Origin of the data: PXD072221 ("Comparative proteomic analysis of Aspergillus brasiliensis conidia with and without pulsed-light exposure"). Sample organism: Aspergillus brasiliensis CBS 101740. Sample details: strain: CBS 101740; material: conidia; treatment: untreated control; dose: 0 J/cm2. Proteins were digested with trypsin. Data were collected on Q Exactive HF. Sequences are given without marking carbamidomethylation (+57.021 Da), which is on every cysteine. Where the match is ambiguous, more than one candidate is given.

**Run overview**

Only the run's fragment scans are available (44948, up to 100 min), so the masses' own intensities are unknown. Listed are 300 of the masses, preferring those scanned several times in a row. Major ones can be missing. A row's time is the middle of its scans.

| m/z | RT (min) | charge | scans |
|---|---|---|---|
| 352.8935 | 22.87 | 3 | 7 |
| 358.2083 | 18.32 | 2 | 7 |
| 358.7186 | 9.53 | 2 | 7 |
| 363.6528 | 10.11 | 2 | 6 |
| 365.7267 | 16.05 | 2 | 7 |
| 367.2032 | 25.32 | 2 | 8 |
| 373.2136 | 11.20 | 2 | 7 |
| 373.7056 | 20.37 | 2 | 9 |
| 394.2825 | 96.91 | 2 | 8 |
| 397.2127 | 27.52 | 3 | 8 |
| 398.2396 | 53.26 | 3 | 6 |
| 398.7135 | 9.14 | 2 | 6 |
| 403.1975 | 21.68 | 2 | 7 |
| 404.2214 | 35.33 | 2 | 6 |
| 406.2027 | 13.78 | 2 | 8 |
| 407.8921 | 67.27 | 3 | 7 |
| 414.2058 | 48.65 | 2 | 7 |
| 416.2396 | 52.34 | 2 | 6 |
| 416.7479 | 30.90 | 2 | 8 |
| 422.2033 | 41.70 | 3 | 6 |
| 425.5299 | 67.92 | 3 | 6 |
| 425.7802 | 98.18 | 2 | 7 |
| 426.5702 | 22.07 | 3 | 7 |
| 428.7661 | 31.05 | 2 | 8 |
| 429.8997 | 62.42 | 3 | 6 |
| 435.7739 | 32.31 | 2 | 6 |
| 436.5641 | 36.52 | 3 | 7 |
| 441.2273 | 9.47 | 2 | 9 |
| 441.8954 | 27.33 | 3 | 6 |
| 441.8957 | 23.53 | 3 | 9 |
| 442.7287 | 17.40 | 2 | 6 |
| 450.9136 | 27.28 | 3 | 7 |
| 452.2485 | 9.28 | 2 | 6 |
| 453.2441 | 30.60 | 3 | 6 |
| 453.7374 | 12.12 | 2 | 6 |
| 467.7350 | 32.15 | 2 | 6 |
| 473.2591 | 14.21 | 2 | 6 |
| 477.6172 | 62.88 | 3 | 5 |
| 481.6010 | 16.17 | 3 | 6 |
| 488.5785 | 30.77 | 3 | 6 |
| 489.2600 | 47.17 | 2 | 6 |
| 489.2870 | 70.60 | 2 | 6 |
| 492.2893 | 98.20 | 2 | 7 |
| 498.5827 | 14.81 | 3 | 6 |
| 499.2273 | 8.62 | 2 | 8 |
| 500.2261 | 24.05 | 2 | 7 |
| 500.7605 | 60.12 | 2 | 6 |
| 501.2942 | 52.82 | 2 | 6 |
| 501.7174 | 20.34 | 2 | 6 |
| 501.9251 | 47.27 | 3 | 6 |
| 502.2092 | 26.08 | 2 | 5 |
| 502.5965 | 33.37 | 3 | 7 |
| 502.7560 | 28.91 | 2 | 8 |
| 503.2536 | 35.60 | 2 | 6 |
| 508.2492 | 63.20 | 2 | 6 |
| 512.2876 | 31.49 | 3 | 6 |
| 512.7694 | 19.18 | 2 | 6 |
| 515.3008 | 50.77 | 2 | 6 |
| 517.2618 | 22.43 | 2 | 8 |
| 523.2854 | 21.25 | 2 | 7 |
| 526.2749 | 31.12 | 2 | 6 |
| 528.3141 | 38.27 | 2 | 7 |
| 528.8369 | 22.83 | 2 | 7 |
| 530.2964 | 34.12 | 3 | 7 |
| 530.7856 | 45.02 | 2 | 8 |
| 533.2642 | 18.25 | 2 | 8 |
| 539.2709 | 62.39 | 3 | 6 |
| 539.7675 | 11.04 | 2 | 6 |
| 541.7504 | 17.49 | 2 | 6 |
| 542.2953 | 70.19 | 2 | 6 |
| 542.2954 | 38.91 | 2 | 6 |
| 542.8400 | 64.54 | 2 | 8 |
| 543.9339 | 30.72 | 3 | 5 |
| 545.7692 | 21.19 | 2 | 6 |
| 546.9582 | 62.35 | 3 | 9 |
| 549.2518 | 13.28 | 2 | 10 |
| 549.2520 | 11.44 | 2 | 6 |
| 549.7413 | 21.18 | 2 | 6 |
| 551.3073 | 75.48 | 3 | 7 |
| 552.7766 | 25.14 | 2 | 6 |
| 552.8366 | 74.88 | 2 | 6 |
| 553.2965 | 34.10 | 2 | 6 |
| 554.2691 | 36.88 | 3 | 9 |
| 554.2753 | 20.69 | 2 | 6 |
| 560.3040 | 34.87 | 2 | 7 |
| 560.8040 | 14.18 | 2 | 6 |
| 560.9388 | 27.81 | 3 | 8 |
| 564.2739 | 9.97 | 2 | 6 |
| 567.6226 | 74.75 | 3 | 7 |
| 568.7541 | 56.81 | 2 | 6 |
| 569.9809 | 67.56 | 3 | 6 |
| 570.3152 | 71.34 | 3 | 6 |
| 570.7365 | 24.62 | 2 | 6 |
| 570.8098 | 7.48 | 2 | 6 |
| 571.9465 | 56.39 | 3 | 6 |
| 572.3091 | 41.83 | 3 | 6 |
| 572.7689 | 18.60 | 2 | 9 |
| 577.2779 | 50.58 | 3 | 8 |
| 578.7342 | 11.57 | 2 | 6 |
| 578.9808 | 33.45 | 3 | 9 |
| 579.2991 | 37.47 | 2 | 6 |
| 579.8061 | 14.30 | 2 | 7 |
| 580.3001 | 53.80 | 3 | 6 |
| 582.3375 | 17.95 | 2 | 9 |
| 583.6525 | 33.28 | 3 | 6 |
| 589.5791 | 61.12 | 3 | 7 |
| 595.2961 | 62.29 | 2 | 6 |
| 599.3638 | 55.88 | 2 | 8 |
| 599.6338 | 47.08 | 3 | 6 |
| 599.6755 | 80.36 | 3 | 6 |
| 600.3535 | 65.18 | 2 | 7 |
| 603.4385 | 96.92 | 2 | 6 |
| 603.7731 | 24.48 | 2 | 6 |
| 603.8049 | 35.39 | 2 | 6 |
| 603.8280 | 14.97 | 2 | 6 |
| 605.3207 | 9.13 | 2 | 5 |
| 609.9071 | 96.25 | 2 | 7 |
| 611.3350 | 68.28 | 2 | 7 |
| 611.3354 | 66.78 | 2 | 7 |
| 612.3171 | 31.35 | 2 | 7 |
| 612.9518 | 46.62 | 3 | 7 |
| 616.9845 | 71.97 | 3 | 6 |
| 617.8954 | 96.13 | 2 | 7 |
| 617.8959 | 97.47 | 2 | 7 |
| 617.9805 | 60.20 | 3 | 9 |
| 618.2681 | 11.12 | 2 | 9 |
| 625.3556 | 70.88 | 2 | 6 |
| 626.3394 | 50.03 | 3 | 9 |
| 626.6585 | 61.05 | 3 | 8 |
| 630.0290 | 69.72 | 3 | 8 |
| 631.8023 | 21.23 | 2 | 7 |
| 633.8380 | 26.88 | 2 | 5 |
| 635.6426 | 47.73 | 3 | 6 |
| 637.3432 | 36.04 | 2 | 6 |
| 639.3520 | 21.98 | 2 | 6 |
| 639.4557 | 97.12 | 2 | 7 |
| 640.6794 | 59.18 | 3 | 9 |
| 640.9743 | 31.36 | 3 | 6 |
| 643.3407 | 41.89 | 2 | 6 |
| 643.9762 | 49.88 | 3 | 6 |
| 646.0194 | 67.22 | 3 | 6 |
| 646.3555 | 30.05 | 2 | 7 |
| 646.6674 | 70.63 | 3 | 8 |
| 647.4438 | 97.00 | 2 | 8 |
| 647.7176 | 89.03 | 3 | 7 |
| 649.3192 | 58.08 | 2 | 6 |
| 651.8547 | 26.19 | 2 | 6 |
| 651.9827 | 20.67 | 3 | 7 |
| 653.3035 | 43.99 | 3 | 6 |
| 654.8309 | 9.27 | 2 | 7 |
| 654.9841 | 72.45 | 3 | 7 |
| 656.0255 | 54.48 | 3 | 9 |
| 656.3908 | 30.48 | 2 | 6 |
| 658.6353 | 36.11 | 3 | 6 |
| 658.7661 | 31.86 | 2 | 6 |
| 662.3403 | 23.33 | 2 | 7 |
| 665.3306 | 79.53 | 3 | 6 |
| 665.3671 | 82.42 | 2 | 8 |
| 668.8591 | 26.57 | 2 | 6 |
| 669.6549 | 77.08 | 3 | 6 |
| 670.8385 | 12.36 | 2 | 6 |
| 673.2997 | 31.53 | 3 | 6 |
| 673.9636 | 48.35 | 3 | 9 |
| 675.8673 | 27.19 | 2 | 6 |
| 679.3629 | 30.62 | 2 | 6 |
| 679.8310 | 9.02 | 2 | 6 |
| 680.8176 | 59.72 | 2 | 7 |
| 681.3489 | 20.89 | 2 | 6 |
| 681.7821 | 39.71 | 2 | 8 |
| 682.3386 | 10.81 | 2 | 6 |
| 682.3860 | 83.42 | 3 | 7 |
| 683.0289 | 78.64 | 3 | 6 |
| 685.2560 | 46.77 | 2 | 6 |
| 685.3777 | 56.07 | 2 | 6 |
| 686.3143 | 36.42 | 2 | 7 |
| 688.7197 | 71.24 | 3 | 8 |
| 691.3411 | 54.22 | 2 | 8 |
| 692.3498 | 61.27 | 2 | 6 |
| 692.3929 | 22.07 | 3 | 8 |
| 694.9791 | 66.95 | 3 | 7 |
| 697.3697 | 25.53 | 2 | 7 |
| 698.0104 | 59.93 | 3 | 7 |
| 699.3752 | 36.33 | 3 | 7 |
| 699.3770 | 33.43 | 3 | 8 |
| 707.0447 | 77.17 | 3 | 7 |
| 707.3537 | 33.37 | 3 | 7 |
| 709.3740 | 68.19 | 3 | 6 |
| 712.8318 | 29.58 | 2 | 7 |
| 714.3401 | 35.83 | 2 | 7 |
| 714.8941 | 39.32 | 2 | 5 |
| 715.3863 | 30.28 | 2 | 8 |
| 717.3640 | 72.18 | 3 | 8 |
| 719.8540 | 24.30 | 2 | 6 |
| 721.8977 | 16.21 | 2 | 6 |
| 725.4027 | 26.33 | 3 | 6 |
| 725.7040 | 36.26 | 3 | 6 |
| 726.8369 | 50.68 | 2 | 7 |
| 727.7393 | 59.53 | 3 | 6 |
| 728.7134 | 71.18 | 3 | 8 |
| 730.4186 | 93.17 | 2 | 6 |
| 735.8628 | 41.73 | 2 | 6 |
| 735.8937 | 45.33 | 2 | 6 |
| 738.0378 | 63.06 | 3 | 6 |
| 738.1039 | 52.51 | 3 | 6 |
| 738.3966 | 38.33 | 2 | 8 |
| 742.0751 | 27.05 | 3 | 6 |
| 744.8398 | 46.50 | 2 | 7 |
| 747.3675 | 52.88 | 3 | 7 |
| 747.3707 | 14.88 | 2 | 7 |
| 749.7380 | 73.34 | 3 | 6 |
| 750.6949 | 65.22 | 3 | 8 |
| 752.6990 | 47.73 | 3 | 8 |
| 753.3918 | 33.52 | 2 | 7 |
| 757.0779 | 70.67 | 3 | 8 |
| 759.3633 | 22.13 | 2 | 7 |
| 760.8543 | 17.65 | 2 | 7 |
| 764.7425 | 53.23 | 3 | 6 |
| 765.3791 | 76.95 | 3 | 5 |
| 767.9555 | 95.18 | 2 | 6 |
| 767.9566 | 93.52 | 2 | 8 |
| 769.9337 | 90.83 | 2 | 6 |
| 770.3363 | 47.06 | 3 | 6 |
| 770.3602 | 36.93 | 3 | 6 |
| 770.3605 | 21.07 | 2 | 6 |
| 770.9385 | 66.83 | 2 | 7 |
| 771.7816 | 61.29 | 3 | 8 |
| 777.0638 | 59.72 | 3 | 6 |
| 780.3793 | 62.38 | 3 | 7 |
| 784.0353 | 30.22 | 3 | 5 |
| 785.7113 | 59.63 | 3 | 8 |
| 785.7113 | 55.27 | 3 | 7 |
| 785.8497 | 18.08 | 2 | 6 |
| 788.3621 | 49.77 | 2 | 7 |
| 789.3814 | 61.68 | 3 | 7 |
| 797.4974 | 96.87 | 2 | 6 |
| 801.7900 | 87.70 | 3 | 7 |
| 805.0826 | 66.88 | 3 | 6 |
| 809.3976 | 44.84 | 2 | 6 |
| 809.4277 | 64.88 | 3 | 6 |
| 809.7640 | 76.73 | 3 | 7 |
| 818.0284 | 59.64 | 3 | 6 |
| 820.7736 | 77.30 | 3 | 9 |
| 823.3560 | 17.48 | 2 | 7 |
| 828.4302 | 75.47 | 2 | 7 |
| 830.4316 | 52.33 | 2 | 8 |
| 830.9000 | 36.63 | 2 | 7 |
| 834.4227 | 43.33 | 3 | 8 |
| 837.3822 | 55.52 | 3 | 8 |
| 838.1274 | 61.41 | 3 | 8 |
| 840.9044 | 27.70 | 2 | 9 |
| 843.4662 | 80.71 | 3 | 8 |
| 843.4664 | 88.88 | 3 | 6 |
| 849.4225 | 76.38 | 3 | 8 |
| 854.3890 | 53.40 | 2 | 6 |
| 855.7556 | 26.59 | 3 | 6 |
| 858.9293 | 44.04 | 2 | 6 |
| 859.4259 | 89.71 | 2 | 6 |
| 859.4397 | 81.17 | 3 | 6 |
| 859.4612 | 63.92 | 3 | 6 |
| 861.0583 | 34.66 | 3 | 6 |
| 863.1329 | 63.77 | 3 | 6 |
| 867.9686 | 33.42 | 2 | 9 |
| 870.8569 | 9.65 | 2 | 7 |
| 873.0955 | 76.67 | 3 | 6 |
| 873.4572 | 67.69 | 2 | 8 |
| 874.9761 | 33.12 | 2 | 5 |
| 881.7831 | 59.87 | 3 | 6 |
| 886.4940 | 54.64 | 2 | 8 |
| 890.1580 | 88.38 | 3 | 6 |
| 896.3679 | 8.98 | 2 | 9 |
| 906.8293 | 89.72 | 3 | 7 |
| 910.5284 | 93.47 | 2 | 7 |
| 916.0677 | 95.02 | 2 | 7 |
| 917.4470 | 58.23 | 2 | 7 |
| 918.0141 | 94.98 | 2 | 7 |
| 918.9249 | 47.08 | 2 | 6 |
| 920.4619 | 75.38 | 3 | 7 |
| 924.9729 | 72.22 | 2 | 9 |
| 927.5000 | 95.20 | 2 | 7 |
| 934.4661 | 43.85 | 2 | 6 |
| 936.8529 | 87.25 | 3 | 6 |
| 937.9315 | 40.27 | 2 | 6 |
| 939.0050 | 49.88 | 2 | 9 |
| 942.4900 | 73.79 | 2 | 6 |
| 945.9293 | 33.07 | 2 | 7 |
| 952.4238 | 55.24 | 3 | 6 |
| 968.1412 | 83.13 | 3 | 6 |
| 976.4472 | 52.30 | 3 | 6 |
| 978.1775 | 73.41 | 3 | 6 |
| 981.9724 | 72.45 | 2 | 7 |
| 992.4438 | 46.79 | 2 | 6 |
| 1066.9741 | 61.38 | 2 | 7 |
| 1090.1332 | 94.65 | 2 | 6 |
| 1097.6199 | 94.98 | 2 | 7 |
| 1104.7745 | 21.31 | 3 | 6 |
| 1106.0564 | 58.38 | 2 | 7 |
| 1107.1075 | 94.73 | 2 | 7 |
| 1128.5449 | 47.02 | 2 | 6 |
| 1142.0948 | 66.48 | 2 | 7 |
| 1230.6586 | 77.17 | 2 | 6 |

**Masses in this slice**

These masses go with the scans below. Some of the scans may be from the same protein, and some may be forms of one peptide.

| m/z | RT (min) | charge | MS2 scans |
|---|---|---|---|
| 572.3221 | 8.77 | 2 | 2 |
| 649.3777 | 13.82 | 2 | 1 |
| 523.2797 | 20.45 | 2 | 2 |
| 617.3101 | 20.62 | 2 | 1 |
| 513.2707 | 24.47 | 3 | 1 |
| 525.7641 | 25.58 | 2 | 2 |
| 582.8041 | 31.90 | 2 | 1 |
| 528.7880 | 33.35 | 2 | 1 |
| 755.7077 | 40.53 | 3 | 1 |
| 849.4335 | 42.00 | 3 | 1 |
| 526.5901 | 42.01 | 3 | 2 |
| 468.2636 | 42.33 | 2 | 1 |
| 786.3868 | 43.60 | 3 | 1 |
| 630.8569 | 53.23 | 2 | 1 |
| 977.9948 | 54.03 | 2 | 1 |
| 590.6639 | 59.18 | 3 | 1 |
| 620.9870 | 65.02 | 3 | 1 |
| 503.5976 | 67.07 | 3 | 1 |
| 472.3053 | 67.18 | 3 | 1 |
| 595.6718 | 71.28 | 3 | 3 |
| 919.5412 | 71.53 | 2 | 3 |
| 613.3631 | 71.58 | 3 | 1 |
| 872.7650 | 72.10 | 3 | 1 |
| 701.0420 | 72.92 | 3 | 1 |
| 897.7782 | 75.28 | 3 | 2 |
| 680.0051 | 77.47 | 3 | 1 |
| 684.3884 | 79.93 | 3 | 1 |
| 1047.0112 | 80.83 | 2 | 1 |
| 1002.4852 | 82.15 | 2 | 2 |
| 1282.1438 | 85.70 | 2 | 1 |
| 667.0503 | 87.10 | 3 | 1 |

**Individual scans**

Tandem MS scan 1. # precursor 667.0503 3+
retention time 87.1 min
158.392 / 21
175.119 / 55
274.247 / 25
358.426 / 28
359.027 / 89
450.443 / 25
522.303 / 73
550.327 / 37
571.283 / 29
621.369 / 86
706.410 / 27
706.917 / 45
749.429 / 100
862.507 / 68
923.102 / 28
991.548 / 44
Explained peaks: 175.119 y1 | 522.303 y4 | 621.369 y5 | 749.429 y6 | 862.507 y7 | 991.548 y8 | 706.410 y12++ | 571.283 b6-NH3 | 706.917 y12++ isotope
Leading candidate: VAFGNVPPLLEIQVSFLR
Reliability: highly likely, 90%
Close rivals: n/a
Protein: FAD/NAD(P)-binding domain-containing protein (ASPBRDRAFT_136090, A0A1L9U6X5)

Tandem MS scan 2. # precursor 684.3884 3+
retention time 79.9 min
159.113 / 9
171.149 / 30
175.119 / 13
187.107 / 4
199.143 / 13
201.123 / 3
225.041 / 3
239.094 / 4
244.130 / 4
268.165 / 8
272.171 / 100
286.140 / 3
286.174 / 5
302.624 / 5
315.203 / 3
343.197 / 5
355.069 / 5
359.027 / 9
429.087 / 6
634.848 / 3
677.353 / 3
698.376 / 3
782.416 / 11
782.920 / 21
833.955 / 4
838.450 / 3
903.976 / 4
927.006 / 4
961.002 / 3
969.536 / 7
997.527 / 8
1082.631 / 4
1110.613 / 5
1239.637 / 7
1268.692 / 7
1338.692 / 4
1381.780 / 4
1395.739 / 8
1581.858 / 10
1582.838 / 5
Explained peaks: 175.119 y1 | 272.171 y2 | 1082.631 y9 | 1268.692 y11 | 634.848 y11++ | 1381.780 y12 | 833.955 y15++ | 927.006 y17++ | 199.143 b2 | 286.174 b3 | 969.536 b10 | 838.450 y7-H2O | 268.165 b3-H2O | 171.149 a2 | 159.113 VS-CO internal | 187.107 VS internal | 244.130 KD internal | 286.140 GVE internal | 343.197 VKD internal
Leading candidate: VVSVGVELGEILQNVKDPR
Reliability: highly likely, 90%
Close rivals: n/a
Protein: Alanine--tRNA ligase (ALA1, A0A1L9UII1)

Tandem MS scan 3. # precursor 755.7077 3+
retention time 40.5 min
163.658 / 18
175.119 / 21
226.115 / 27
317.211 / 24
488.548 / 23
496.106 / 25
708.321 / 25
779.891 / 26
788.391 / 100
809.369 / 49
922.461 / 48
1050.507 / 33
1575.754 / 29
Explained peaks: 175.119 y1 | 708.321 y5 | 809.369 y6 | 922.461 y7 | 1050.507 y8 | 1575.754 y13 | 788.391 y13++ | 226.115 PQ internal
Leading candidate: TPQYTVPANDKQITFEEQR
Reliability: highly likely, 90%
Close rivals: n/a
Protein: FAD/NAD(P)-binding domain-containing protein (ASPBRDRAFT_136090, A0A1L9U6X5)

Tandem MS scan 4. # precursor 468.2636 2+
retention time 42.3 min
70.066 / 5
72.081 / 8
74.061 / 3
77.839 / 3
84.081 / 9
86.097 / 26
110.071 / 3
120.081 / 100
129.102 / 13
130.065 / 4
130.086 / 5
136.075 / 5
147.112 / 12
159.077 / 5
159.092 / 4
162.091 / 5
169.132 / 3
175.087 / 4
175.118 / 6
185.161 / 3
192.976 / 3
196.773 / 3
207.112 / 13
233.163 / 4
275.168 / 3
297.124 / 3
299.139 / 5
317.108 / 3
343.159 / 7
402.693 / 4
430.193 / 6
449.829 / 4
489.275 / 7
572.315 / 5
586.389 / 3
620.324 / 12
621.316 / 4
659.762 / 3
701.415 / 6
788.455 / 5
Explained peaks: 147.112 y1 | 586.389 y5 | 701.415 y6 | 788.455 y7 | 129.102 y1-H2O | 130.086 y1-NH3 | 207.112 a2 | 317.108 SDN internal | 343.159 DNL internal | 430.193 SDNL internal | 72.081 imm(V) | 84.081 imm(K-NH3) | 86.097 imm(L/I) | 120.081 imm(F)
Leading candidate: FSDNLLVK
Reliability: highly likely, 95%
Close rivals: n/a
Protein: Translocon Sec61/SecY plug domain-containing protein (ASPBRDRAFT_184295, A0A1L9UA36)

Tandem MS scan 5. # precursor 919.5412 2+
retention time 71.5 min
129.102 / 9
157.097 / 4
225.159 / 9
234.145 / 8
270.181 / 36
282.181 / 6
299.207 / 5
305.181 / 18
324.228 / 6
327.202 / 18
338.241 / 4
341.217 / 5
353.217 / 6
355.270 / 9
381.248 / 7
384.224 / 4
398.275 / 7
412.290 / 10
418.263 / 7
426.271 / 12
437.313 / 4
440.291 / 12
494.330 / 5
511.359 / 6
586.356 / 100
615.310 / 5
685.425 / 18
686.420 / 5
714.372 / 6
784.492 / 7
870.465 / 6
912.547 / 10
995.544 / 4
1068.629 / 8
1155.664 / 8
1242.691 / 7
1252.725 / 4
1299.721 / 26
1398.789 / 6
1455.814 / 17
Explained peaks: 234.145 y2 | 305.181 y3 | 418.263 y4 | 586.356 y6 | 685.425 y7 | 784.492 y8 | 912.547 y9 | 1068.629 y11 | 1155.664 y12 | 1242.691 y13 | 1299.721 y14 | 1398.789 y15 | 1455.814 y16 | 157.097 b2 | 270.181 b3 | 440.291 b5 | 1252.725 b14 | 129.102 a2 | 412.290 a5 | 282.181 PAI internal | 327.202 VQV internal | 341.217 GLIG internal | 353.217 PAIA internal | 381.248 VPAI internal | 384.224 GVQV internal | 426.271 VQVV internal
Leading candidate: VGLIGVGSSGVQVVPAIASK
Reliability: almost certain, 99%
Close rivals: n/a
Protein: FAD/NAD(P)-binding domain-containing protein (ASPBRDRAFT_136090, A0A1L9U6X5)

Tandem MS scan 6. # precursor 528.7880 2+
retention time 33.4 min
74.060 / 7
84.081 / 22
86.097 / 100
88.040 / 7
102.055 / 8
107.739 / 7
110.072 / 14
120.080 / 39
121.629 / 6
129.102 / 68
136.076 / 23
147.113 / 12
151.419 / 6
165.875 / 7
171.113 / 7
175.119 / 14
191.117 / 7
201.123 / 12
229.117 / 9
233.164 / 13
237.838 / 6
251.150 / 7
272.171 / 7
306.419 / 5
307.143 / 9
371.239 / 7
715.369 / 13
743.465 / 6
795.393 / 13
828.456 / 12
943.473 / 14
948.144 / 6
Explained peaks: 175.119 y1 | 371.239 y3 | 715.369 y6 | 828.456 y7 | 943.473 y8 | 229.117 b2 | 201.123 a2 | 86.097 imm(L/I) | 88.040 imm(D) | 102.055 imm(E)
Leading candidate: IDLSEQPVR
Reliability: almost certain, 99%
Close rivals: n/a
Protein: Carnitine O-acetyltransferase, mitochondrial (ASPBRDRAFT_47203, A0A1L9U999)

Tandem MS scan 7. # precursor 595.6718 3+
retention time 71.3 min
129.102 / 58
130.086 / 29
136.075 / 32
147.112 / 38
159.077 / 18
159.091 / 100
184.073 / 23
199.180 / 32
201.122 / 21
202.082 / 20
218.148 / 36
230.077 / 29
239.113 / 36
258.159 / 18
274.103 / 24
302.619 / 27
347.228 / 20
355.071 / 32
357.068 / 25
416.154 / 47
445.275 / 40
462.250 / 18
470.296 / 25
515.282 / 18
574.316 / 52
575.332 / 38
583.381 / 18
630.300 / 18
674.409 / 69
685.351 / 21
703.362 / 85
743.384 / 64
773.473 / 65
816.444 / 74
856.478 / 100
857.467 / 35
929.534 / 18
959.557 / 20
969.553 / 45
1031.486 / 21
Explained peaks: 147.112 y1 | 218.148 y2 | 445.275 y5 | 574.316 y6 | 703.362 y7 | 816.444 y8 | 929.534 y9 | 159.077 b2 | 274.103 b3 | 515.282 b5 | 630.300 b6 | 743.384 b7 | 856.478 b8 | 969.553 b9 | 129.102 y1-H2O | 130.086 y1-NH3 | 201.122 y2-NH3 | 685.351 y7-H2O | 470.296 IKDL internal
Leading candidate: TGDIKDLIILEEGGIAK
Reliability: almost certain, 99%
Close rivals: n/a
Protein: Alanine--tRNA ligase (ALA1, A0A1L9UII1)

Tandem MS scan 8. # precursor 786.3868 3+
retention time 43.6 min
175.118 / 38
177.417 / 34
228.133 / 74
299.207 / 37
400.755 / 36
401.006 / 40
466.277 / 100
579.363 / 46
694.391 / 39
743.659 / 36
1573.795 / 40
Explained peaks: 175.118 y1 | 466.277 y4 | 579.363 y5 | 694.391 y6 | 228.133 b3
Leading candidate: GVAVVTDKDDGTPDQYDLPPPR at M+2
Reliability: about even, 60%
Close rivals: none of these, about even, 40%
Protein: Tricalbin (ASPBRDRAFT_34995, A0A1L9U4F8), if the peptide is right

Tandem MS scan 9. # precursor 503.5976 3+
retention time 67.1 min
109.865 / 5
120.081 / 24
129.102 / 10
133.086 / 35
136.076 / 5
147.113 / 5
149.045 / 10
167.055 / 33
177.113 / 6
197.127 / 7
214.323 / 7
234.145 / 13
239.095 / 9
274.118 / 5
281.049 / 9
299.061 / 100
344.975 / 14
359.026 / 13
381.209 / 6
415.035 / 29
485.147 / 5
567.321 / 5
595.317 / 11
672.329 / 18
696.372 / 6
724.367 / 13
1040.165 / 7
Explained peaks: 147.113 y1 | 234.145 y2 | 381.209 y3 | 672.329 y6 | 595.317 b5 | 724.367 b6 | 129.102 y1-H2O | 696.372 a6 | 120.081 imm(F) | 136.076 imm(Y)
Leading candidate: KYFGVEIGSFFSK
Reliability: almost certain, 99%
Close rivals: n/a
Protein: Alanine--tRNA ligase (ALA1, A0A1L9UII1)

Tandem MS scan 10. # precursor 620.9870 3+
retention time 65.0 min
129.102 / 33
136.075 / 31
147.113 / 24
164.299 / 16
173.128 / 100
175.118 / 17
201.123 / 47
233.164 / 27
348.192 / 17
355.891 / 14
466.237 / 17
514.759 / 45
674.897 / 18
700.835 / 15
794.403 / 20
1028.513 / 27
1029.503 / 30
Explained peaks: 147.113 y1 | 794.403 y7 | 466.237 y8++ | 1028.513 y9 | 514.759 y9++ | 700.835 y13++ | 201.123 b2 | 348.192 b3 | 129.102 y1-H2O | 173.128 a2
Leading candidate: SIFLGTVDPHSDFANLK
Reliability: highly likely, 90%
Close rivals: n/a
Protein: Alanine--tRNA ligase (ALA1, A0A1L9UII1)

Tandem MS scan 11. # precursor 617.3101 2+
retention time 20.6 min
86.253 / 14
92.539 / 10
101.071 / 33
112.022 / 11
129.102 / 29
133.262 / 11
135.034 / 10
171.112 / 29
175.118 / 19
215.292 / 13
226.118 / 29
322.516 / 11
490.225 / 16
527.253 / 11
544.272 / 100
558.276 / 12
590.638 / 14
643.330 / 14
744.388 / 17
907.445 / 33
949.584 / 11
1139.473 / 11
Explained peaks: 544.272 y5 | 643.330 y6 | 744.388 y7 | 907.445 y8 | 490.225 b4 | 129.102 y1-H2O | 527.253 y5-NH3 | 558.276 y10-NH3++ | 171.112 a2 | 226.118 PQ internal | 101.071 imm(Q)
Leading candidate: TPQYTVPANDK
Reliability: highly likely, 90%
Close rivals: n/a
Protein: FAD/NAD(P)-binding domain-containing protein (ASPBRDRAFT_136090, A0A1L9U6X5)

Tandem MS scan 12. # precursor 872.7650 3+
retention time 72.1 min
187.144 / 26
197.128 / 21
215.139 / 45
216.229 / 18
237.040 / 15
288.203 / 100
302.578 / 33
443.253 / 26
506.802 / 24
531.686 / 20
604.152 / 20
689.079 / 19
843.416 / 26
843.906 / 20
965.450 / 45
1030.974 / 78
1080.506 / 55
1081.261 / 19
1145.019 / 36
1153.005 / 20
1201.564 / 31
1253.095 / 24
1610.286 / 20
Explained peaks: 288.203 y2 | 506.802 y9++ | 843.416 y15++ | 965.450 y17++ | 1030.974 y18++ | 1080.506 y19++ | 1145.019 y20++ | 1201.564 y21++ | 215.139 b2 | 197.128 b2-H2O | 187.144 a2
Leading candidate: ITLEVMDEESINDDRPLGSVDLR
Reliability: highly likely, 90%
Close rivals: n/a
Protein: Tricalbin (ASPBRDRAFT_34995, A0A1L9U4F8)

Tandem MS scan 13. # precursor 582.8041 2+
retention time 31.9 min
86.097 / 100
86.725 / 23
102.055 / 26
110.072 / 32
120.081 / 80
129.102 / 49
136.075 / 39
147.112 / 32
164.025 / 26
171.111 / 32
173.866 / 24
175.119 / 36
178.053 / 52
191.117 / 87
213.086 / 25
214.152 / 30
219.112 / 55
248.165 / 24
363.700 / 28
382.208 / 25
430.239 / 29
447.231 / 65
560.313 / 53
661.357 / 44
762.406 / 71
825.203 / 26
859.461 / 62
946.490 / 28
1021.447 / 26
Explained peaks: 175.119 y1 | 447.231 y4 | 560.313 y5 | 661.357 y6 | 762.406 y7 | 859.461 y8 | 946.490 y9 | 219.112 b2 | 191.117 a2 | 86.097 imm(L/I) | 120.081 imm(F)
Leading candidate: AFSPTTINTGR
Reliability: almost certain, 99%
Close rivals: n/a
Protein: Translocon Sec61/SecY plug domain-containing protein (ASPBRDRAFT_184295, A0A1L9UA36)

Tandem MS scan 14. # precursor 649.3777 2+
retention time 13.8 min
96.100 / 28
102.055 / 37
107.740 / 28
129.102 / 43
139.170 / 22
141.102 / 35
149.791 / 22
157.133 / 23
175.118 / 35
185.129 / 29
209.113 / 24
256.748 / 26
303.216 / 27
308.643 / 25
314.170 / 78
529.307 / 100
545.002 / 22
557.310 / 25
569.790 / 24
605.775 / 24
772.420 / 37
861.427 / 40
Explained peaks: 175.118 y1 | 303.216 y2 | 529.307 y4 | 772.420 y6 | 557.310 y9++ | 185.129 b2 | 314.170 b3 | 157.133 a2 | 102.055 imm(E)
Leading candidate: IAEIVKDPEKR
Reliability: almost certain, 99%
Close rivals: n/a
Protein: FAD/NAD(P)-binding domain-containing protein (ASPBRDRAFT_136090, A0A1L9U6X5)

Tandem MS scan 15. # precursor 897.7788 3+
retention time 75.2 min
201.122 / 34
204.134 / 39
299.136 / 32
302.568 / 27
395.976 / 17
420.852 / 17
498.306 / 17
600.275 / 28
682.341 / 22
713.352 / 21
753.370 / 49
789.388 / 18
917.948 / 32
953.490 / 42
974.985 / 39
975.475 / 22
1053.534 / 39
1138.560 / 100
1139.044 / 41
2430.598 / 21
Explained peaks: 204.134 y2 | 682.341 y6 | 753.370 y7 | 953.490 y9 | 974.985 y18++ | 1138.560 y22++ | 299.136 b4-H2O | 201.122 SL internal
Leading candidate: GATSVGNGVNPDRVDEAVSLASDYLGK
Reliability: highly likely, 90%
Close rivals: n/a
Protein: Alanine--tRNA ligase (ALA1, A0A1L9UII1)

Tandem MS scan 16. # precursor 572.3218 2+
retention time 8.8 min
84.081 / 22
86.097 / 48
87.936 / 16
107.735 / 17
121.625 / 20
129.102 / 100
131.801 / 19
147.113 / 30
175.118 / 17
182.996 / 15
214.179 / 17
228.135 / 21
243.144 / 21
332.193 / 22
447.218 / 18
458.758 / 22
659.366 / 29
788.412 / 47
Explained peaks: 147.113 y1 | 332.193 y3 | 447.218 y4 | 659.366 y6 | 788.412 y7 | 458.758 y8++ | 228.135 b2 | 129.102 y1-H2O | 243.144 NK internal | 84.081 imm(K-NH3) | 86.097 imm(L/I)
Leading candidate: INKEVIDGQK
Reliability: almost certain, 99%
Close rivals: n/a
Protein: Alanine--tRNA ligase (ALA1, A0A1L9UII1)

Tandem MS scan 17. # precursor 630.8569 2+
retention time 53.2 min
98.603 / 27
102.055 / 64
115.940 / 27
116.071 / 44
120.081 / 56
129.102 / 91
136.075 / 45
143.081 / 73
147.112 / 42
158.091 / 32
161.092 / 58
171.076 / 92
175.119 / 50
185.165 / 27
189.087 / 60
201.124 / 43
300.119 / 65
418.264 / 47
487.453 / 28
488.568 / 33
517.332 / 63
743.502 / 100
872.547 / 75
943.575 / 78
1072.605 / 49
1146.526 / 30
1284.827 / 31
Explained peaks: no ion series assigned
Leading candidate: unassigned

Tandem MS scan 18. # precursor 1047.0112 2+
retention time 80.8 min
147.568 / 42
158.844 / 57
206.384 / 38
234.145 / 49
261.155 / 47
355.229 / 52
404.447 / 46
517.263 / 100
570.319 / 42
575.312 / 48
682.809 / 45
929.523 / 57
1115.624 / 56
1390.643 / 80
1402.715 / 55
Explained peaks: 261.155 y3 | 575.312 y7 | 929.523 y11 | 1115.624 y12 | 1402.715 y15 | 355.229 AAIV internal
Leading candidate: SSSEAGATASEWAAIVSGAVGGK
Reliability: about even, 60%
Close rivals: none of these, about even, 40%
Protein: Alanine--tRNA ligase (ALA1, A0A1L9UII1), if the peptide is right

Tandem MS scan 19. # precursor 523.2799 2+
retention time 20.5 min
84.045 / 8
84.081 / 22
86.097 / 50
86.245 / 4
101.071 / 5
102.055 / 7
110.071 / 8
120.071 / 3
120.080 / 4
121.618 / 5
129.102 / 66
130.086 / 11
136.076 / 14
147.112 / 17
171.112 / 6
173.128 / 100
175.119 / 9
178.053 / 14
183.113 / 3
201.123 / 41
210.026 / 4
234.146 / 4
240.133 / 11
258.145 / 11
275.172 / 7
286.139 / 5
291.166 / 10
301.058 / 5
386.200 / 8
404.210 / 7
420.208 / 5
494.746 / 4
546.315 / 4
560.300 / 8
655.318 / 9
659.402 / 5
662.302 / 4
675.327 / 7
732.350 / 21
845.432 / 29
Explained peaks: 147.112 y1 | 275.172 y2 | 404.210 y3 | 560.300 y5 | 675.327 y6 | 732.350 y7 | 845.432 y8 | 201.123 b2 | 129.102 y1-H2O | 130.086 y1-NH3 | 258.145 y2-NH3 | 386.200 y3-H2O | 183.113 b2-H2O | 173.128 a2 | 171.112 LG internal | 286.139 LGD internal | 84.045 imm(E-H2O) | 84.081 imm(K-NH3) | 86.097 imm(L/I) | 101.071 imm(Q) | 102.055 imm(E)
Leading candidate: TVLGDGVEQK
Reliability: almost certain, 99%
Close rivals: n/a
Protein: Alanine--tRNA ligase (ALA1, A0A1L9UII1)

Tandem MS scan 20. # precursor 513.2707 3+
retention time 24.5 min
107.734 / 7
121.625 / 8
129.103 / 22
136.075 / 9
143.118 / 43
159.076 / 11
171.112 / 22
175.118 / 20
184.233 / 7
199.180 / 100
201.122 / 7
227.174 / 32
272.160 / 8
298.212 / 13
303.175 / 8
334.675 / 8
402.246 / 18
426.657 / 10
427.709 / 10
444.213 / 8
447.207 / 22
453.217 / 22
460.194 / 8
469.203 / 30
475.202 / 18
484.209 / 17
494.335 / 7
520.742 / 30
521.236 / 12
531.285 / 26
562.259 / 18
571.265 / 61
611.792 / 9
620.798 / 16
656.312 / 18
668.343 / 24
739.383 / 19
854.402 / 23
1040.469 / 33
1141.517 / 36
Explained peaks: 175.118 y1 | 303.175 y2 | 402.246 y3 | 531.285 y4 | 668.343 y5 | 334.675 y5++ | 739.383 y6 | 854.402 y7 | 427.709 y7++ | 1040.469 y9 | 520.742 y9++ | 1141.517 y10 | 571.265 y10++ | 620.798 y11++ | 656.312 y12++ | 227.174 b2 | 298.212 b3 | 562.259 y10-H2O++ | 611.792 y11-H2O++ | 199.180 a2 | 143.118 AV-CO internal | 159.076 TG internal | 171.112 AV internal | 201.122 VT internal | 272.160 AVT internal
Leading candidate: IIAVTGEDAHEVQR
Reliability: almost certain, 99%
Close rivals: n/a
Protein: Alanine--tRNA ligase (ALA1, A0A1L9UII1)

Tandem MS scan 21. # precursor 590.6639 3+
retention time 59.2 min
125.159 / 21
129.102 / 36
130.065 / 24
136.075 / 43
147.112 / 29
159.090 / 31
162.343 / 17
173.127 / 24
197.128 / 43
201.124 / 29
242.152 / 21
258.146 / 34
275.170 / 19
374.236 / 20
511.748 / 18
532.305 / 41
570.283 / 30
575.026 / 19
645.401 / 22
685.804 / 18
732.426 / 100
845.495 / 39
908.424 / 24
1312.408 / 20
Explained peaks: 147.112 y1 | 275.170 y2 | 374.236 y3 | 532.305 y5 | 645.401 y6 | 732.426 y7 | 845.495 y8 | 242.152 b2 | 570.283 b5 | 129.102 y1-H2O | 258.146 y2-NH3 | 173.127 LS-CO internal | 201.124 LS internal
Leading candidate: QIQAELNQLSISAVQK
Reliability: almost certain, 99%
Close rivals: n/a
Protein: Alanine--tRNA ligase (ALA1, A0A1L9UII1)

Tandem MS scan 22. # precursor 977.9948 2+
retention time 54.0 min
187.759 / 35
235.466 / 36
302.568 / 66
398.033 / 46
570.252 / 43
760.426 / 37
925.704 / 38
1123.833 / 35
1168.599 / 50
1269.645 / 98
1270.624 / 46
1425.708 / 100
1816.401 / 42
Explained peaks: 1168.599 y12 | 1269.645 y13 | 1425.708 y15 | 570.252 b6-NH3
Leading candidate: QSSVQGVTGGSLTTFSVSGR
Reliability: about even, 60%
Close rivals: none of these, about even, 40%
Protein: Nucleoporin NUP37 (ASPBRDRAFT_112444, A0A1L9V354), if the peptide is right

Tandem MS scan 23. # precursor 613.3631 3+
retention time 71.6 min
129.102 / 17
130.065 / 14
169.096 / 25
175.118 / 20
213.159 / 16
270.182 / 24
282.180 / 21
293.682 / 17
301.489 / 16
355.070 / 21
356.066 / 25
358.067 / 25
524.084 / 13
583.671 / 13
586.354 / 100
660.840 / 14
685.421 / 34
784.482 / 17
The same neutral mass as scan 5, in a different charge state and at about the same time. Recurring here: that scan's b3, y6, y7 and y8.
Explained peaks: 586.354 y6 | 293.682 y6++ | 685.421 y7 | 784.482 y8 | 270.182 b3 | 129.102 a2 | 169.096 PA internal | 282.180 PAI internal
Leading candidate: VGLIGVGSSGVQVVPAIASK
Reliability: about even, 60%
Close rivals: none of these, about even, 40%
Protein: FAD/NAD(P)-binding domain-containing protein (ASPBRDRAFT_136090, A0A1L9U6X5), if the peptide is right

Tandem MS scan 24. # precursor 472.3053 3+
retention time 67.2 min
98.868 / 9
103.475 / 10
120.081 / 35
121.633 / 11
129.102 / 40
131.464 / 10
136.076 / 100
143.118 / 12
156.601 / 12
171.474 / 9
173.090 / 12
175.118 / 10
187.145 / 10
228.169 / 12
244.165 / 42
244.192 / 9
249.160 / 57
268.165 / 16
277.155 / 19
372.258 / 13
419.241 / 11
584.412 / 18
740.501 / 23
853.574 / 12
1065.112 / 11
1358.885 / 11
Explained peaks: 244.165 y2 | 372.258 y3 | 584.412 y5 | 740.501 y7 | 853.574 y8 | 277.155 b2 | 129.102 y1-H2O | 249.160 a2 | 173.090 TA internal | 228.169 VK internal | 136.076 imm(Y)
Leading candidate: YLLTALGVLVKPK
Reliability: almost certain, 99%
Close rivals: n/a
Protein: FAD/NAD(P)-binding domain-containing protein (ASPBRDRAFT_136090, A0A1L9U6X5)

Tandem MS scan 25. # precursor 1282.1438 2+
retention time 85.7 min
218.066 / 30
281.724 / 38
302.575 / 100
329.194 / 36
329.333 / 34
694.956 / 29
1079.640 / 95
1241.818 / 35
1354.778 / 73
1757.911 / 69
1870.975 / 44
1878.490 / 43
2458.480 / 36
Explained peaks: 329.194 y3 | 1079.640 y10 | 1354.778 y13 | 1757.911 y17
Leading candidate: TGPNCYLGCSVAGFPNLLTVLGPR
Reliability: about even, 60%
Close rivals: none of these, about even, 40%
Protein: FAD/NAD(P)-binding domain-containing protein (ASPBRDRAFT_136090, A0A1L9U6X5), if the peptide is right

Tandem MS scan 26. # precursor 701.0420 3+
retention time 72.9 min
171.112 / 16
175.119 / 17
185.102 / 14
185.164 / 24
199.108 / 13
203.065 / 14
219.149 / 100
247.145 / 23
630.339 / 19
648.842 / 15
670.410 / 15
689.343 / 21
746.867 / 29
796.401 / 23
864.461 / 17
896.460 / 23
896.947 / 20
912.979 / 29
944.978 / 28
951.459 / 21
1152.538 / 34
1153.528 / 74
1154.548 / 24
Explained peaks: 175.119 y1 | 746.867 y12++ | 796.401 y13++ | 896.460 y15++ | 944.978 y16++ | 864.461 y15-CH4SO++ | 185.164 a2
Leading candidate: IVPTVVDQLGDM(+15.99)FPELRR
Reliability: highly likely, 90%
Close rivals: n/a
Protein: Alanine--tRNA ligase (ALA1, A0A1L9UII1)

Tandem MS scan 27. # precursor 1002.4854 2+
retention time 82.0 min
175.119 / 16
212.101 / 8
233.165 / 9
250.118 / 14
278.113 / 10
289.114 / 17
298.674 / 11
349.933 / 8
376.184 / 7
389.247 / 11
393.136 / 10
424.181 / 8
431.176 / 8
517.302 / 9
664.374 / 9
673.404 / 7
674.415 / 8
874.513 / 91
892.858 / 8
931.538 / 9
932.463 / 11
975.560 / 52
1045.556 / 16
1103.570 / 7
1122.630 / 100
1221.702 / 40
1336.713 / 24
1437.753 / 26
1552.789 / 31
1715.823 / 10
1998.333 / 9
Explained peaks: 175.119 y1 | 389.247 y3 | 517.302 y4 | 664.374 y5 | 874.513 y7 | 975.560 y8 | 1122.630 y9 | 1221.702 y10 | 1336.713 y11 | 1437.753 y12 | 1552.789 y13 | 289.114 b3 | 250.118 NY-CO internal | 278.113 NY internal | 393.136 NYD internal | 431.176 DTDV internal
Leading candidate: SSNYDTDVFTPIFQTIR
Reliability: almost certain, 99%
Close rivals: n/a
Protein: Alanine--tRNA ligase (ALA1, A0A1L9UII1)

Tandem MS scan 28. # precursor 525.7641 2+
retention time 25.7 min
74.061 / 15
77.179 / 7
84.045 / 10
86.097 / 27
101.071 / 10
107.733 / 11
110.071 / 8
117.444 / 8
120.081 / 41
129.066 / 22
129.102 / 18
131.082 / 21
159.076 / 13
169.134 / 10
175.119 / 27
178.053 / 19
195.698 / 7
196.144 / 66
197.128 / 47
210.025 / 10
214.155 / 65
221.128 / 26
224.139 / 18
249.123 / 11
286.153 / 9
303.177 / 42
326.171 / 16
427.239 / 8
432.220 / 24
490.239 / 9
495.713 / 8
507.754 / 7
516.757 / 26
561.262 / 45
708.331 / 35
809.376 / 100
Relative to scan 3, this peptide measures about 1214.59 Da lighter. Recurring here: scan 3's y1, y5 and y6.
Explained peaks: 175.119 y1 | 303.177 y2 | 432.220 y3 | 561.262 y4 | 708.331 y5 | 809.376 y6 | 286.153 y2-NH3 | 224.139 b2-H2O | 326.171 b3-NH3 | 101.071 a1 | 214.155 a2 | 516.757 p-H2O++ | 221.128 TF-CO internal | 249.123 TF internal | 74.061 imm(T) | 84.045 imm(E-H2O) | 86.097 imm(L/I) | 120.081 imm(F)
Leading candidate: QITFEEQR
Reliability: almost certain, 99%
Close rivals: n/a
Protein: FAD/NAD(P)-binding domain-containing protein (ASPBRDRAFT_136090, A0A1L9U6X5)

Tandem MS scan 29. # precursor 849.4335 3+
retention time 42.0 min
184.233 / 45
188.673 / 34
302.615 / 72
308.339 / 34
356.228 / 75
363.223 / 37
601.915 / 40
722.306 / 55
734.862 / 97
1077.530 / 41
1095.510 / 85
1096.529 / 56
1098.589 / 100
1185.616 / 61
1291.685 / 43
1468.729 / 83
Explained peaks: 1098.589 y11 | 1185.616 y12 | 1468.729 y15 | 734.862 y15++ | 1095.510 y21++ | 356.228 b4 | 1077.530 b10 | 722.306 PAYQFD internal
Leading candidate: KAGVPAYQFDPDASPEDKGAAALAR at M+1
Reliability: about even, 60%
Close rivals: none of these, about even, 40%
Protein: Tricalbin (ASPBRDRAFT_34995, A0A1L9U4F8), if the peptide is right

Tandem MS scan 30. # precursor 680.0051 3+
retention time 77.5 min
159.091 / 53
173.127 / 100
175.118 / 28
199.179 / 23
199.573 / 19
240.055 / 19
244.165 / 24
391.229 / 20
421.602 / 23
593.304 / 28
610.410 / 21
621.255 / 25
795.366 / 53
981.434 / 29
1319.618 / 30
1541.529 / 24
Explained peaks: 175.118 y1 | 593.304 y5 | 795.366 y7 | 981.434 y8 | 1319.618 y11 | 173.127 a2 | 159.091 imm(W)
Leading candidate: SINEKFPQLWSDLMSSR
Reliability: highly likely, 90%
Close rivals: n/a
Protein: FAD/NAD(P)-binding domain-containing protein (ASPBRDRAFT_136090, A0A1L9U6X5)

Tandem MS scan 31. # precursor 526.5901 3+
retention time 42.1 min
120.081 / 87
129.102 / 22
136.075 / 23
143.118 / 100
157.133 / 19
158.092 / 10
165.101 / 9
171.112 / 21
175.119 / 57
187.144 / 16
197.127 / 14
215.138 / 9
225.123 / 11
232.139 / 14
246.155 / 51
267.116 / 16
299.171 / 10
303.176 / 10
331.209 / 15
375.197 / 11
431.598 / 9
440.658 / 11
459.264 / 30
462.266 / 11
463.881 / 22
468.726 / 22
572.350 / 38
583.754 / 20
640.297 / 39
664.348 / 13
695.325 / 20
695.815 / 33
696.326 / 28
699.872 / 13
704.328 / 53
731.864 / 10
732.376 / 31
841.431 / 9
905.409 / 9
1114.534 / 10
Explained peaks: 175.119 y1 | 246.155 y2 | 375.197 y3 | 468.726 y7++ | 583.754 y9++ | 640.297 y10++ | 704.328 y11++ | 171.112 b2 | 299.171 b3 | 158.092 y1-NH3 | 695.325 y11-H2O++ | 695.815 y11-NH3++ | 143.118 a2 | 120.081 imm(F)
Leading candidate: GLQIDDREFEEAR
Reliability: almost certain, 99%
Close rivals: n/a
Protein: Alanine--tRNA ligase (ALA1, A0A1L9UII1)

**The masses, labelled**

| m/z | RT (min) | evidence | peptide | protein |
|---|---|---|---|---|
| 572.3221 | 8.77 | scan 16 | INKEVIDGQK | ALA1 |
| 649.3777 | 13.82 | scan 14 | IAEIVKDPEKR | FAD/NAD(P)-binding domain-containing protein (A0A1L9U6X5) |
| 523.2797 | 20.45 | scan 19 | TVLGDGVEQK | ALA1 |
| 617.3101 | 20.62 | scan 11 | TPQYTVPANDK | FAD/NAD(P)-binding domain-containing protein (A0A1L9U6X5) |
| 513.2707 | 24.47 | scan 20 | IIAVTGEDAHEVQR | ALA1 |
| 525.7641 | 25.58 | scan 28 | QITFEEQR | FAD/NAD(P)-binding domain-containing protein (A0A1L9U6X5) |
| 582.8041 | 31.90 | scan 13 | AFSPTTINTGR | Translocon Sec61/SecY plug domain-containing protein (A0A1L9UA36) |
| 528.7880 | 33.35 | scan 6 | IDLSEQPVR | Carnitine O-acetyltransferase, mitochondrial (A0A1L9U999) |
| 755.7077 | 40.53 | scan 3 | TPQYTVPANDKQITFEEQR | FAD/NAD(P)-binding domain-containing protein (A0A1L9U6X5) |
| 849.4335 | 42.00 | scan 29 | KAGVPAYQFDPDASPEDKGAAALAR at M+1 (uncertain) | Tricalbin (A0A1L9U4F8), if the peptide is right |
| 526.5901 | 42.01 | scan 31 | GLQIDDREFEEAR | ALA1 |
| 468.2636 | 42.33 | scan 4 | FSDNLLVK | Translocon Sec61/SecY plug domain-containing protein (A0A1L9UA36) |
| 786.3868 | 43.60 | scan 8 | GVAVVTDKDDGTPDQYDLPPPR at M+2 (uncertain) | Tricalbin (A0A1L9U4F8), if the peptide is right |
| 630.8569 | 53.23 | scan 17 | unknown | - |
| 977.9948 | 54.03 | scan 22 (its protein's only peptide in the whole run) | QSSVQGVTGGSLTTFSVSGR (uncertain) | Nucleoporin NUP37 (A0A1L9V354), if the peptide is right (rests on one peptide) |
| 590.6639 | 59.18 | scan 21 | QIQAELNQLSISAVQK | ALA1 |
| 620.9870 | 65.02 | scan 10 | SIFLGTVDPHSDFANLK | ALA1 |
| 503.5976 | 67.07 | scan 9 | KYFGVEIGSFFSK | ALA1 |
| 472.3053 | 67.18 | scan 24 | YLLTALGVLVKPK | FAD/NAD(P)-binding domain-containing protein (A0A1L9U6X5) |
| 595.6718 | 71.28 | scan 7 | TGDIKDLIILEEGGIAK | ALA1 |
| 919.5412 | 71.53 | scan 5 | VGLIGVGSSGVQVVPAIASK | FAD/NAD(P)-binding domain-containing protein (A0A1L9U6X5) |
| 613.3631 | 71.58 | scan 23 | VGLIGVGSSGVQVVPAIASK (uncertain) | FAD/NAD(P)-binding domain-containing protein (A0A1L9U6X5), if the peptide is right |
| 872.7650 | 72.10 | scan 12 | ITLEVMDEESINDDRPLGSVDLR | Tricalbin (A0A1L9U4F8) |
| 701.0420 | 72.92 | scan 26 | IVPTVVDQLGDM(+15.99)FPELRR | ALA1 |
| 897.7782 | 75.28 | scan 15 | GATSVGNGVNPDRVDEAVSLASDYLGK | ALA1 |
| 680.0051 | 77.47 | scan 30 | SINEKFPQLWSDLMSSR | FAD/NAD(P)-binding domain-containing protein (A0A1L9U6X5) |
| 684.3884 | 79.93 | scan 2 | VVSVGVELGEILQNVKDPR | ALA1 |
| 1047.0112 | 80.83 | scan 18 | SSSEAGATASEWAAIVSGAVGGK (uncertain) | ALA1, if the peptide is right |
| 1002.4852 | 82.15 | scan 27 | SSNYDTDVFTPIFQTIR | ALA1 |
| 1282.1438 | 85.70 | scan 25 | TGPNCYLGCSVAGFPNLLTVLGPR (uncertain) | FAD/NAD(P)-binding domain-containing protein (A0A1L9U6X5), if the peptide is right |
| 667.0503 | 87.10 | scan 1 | VAFGNVPPLLEIQVSFLR | FAD/NAD(P)-binding domain-containing protein (A0A1L9U6X5) |

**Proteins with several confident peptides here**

- Scans 1, 3, 5, 11, 14, 24, 28 and 30: 8 peptides of FAD/NAD(P)-binding domain-containing protein (ASPBRDRAFT_136090, A0A1L9U6X5). These scans cover residues 135-147, 178-197, 207-242, 304-314 and 431-448 of its 548 residues. Scans 23 and 25 may belong here too.
- Scans 2, 7, 9, 10, 15, 16, 19, 20, 21, 26, 27 and 31: 12 peptides of Alanine--tRNA ligase (ALA1, A0A1L9UII1). These scans cover residues 115-131, 319-335, 401-431, 500-512, 674-683, 754-772, 789-805, 810-823, 850-865, 875-884 and 990-1016 of its 1019 residues. Scan 18 may belong here too.
- Scans 4 and 13: 2 peptides of Translocon Sec61/SecY plug domain-containing protein (ASPBRDRAFT_184295, A0A1L9UA36). These scans cover residues 197-207 and 314-321 of its 478 residues.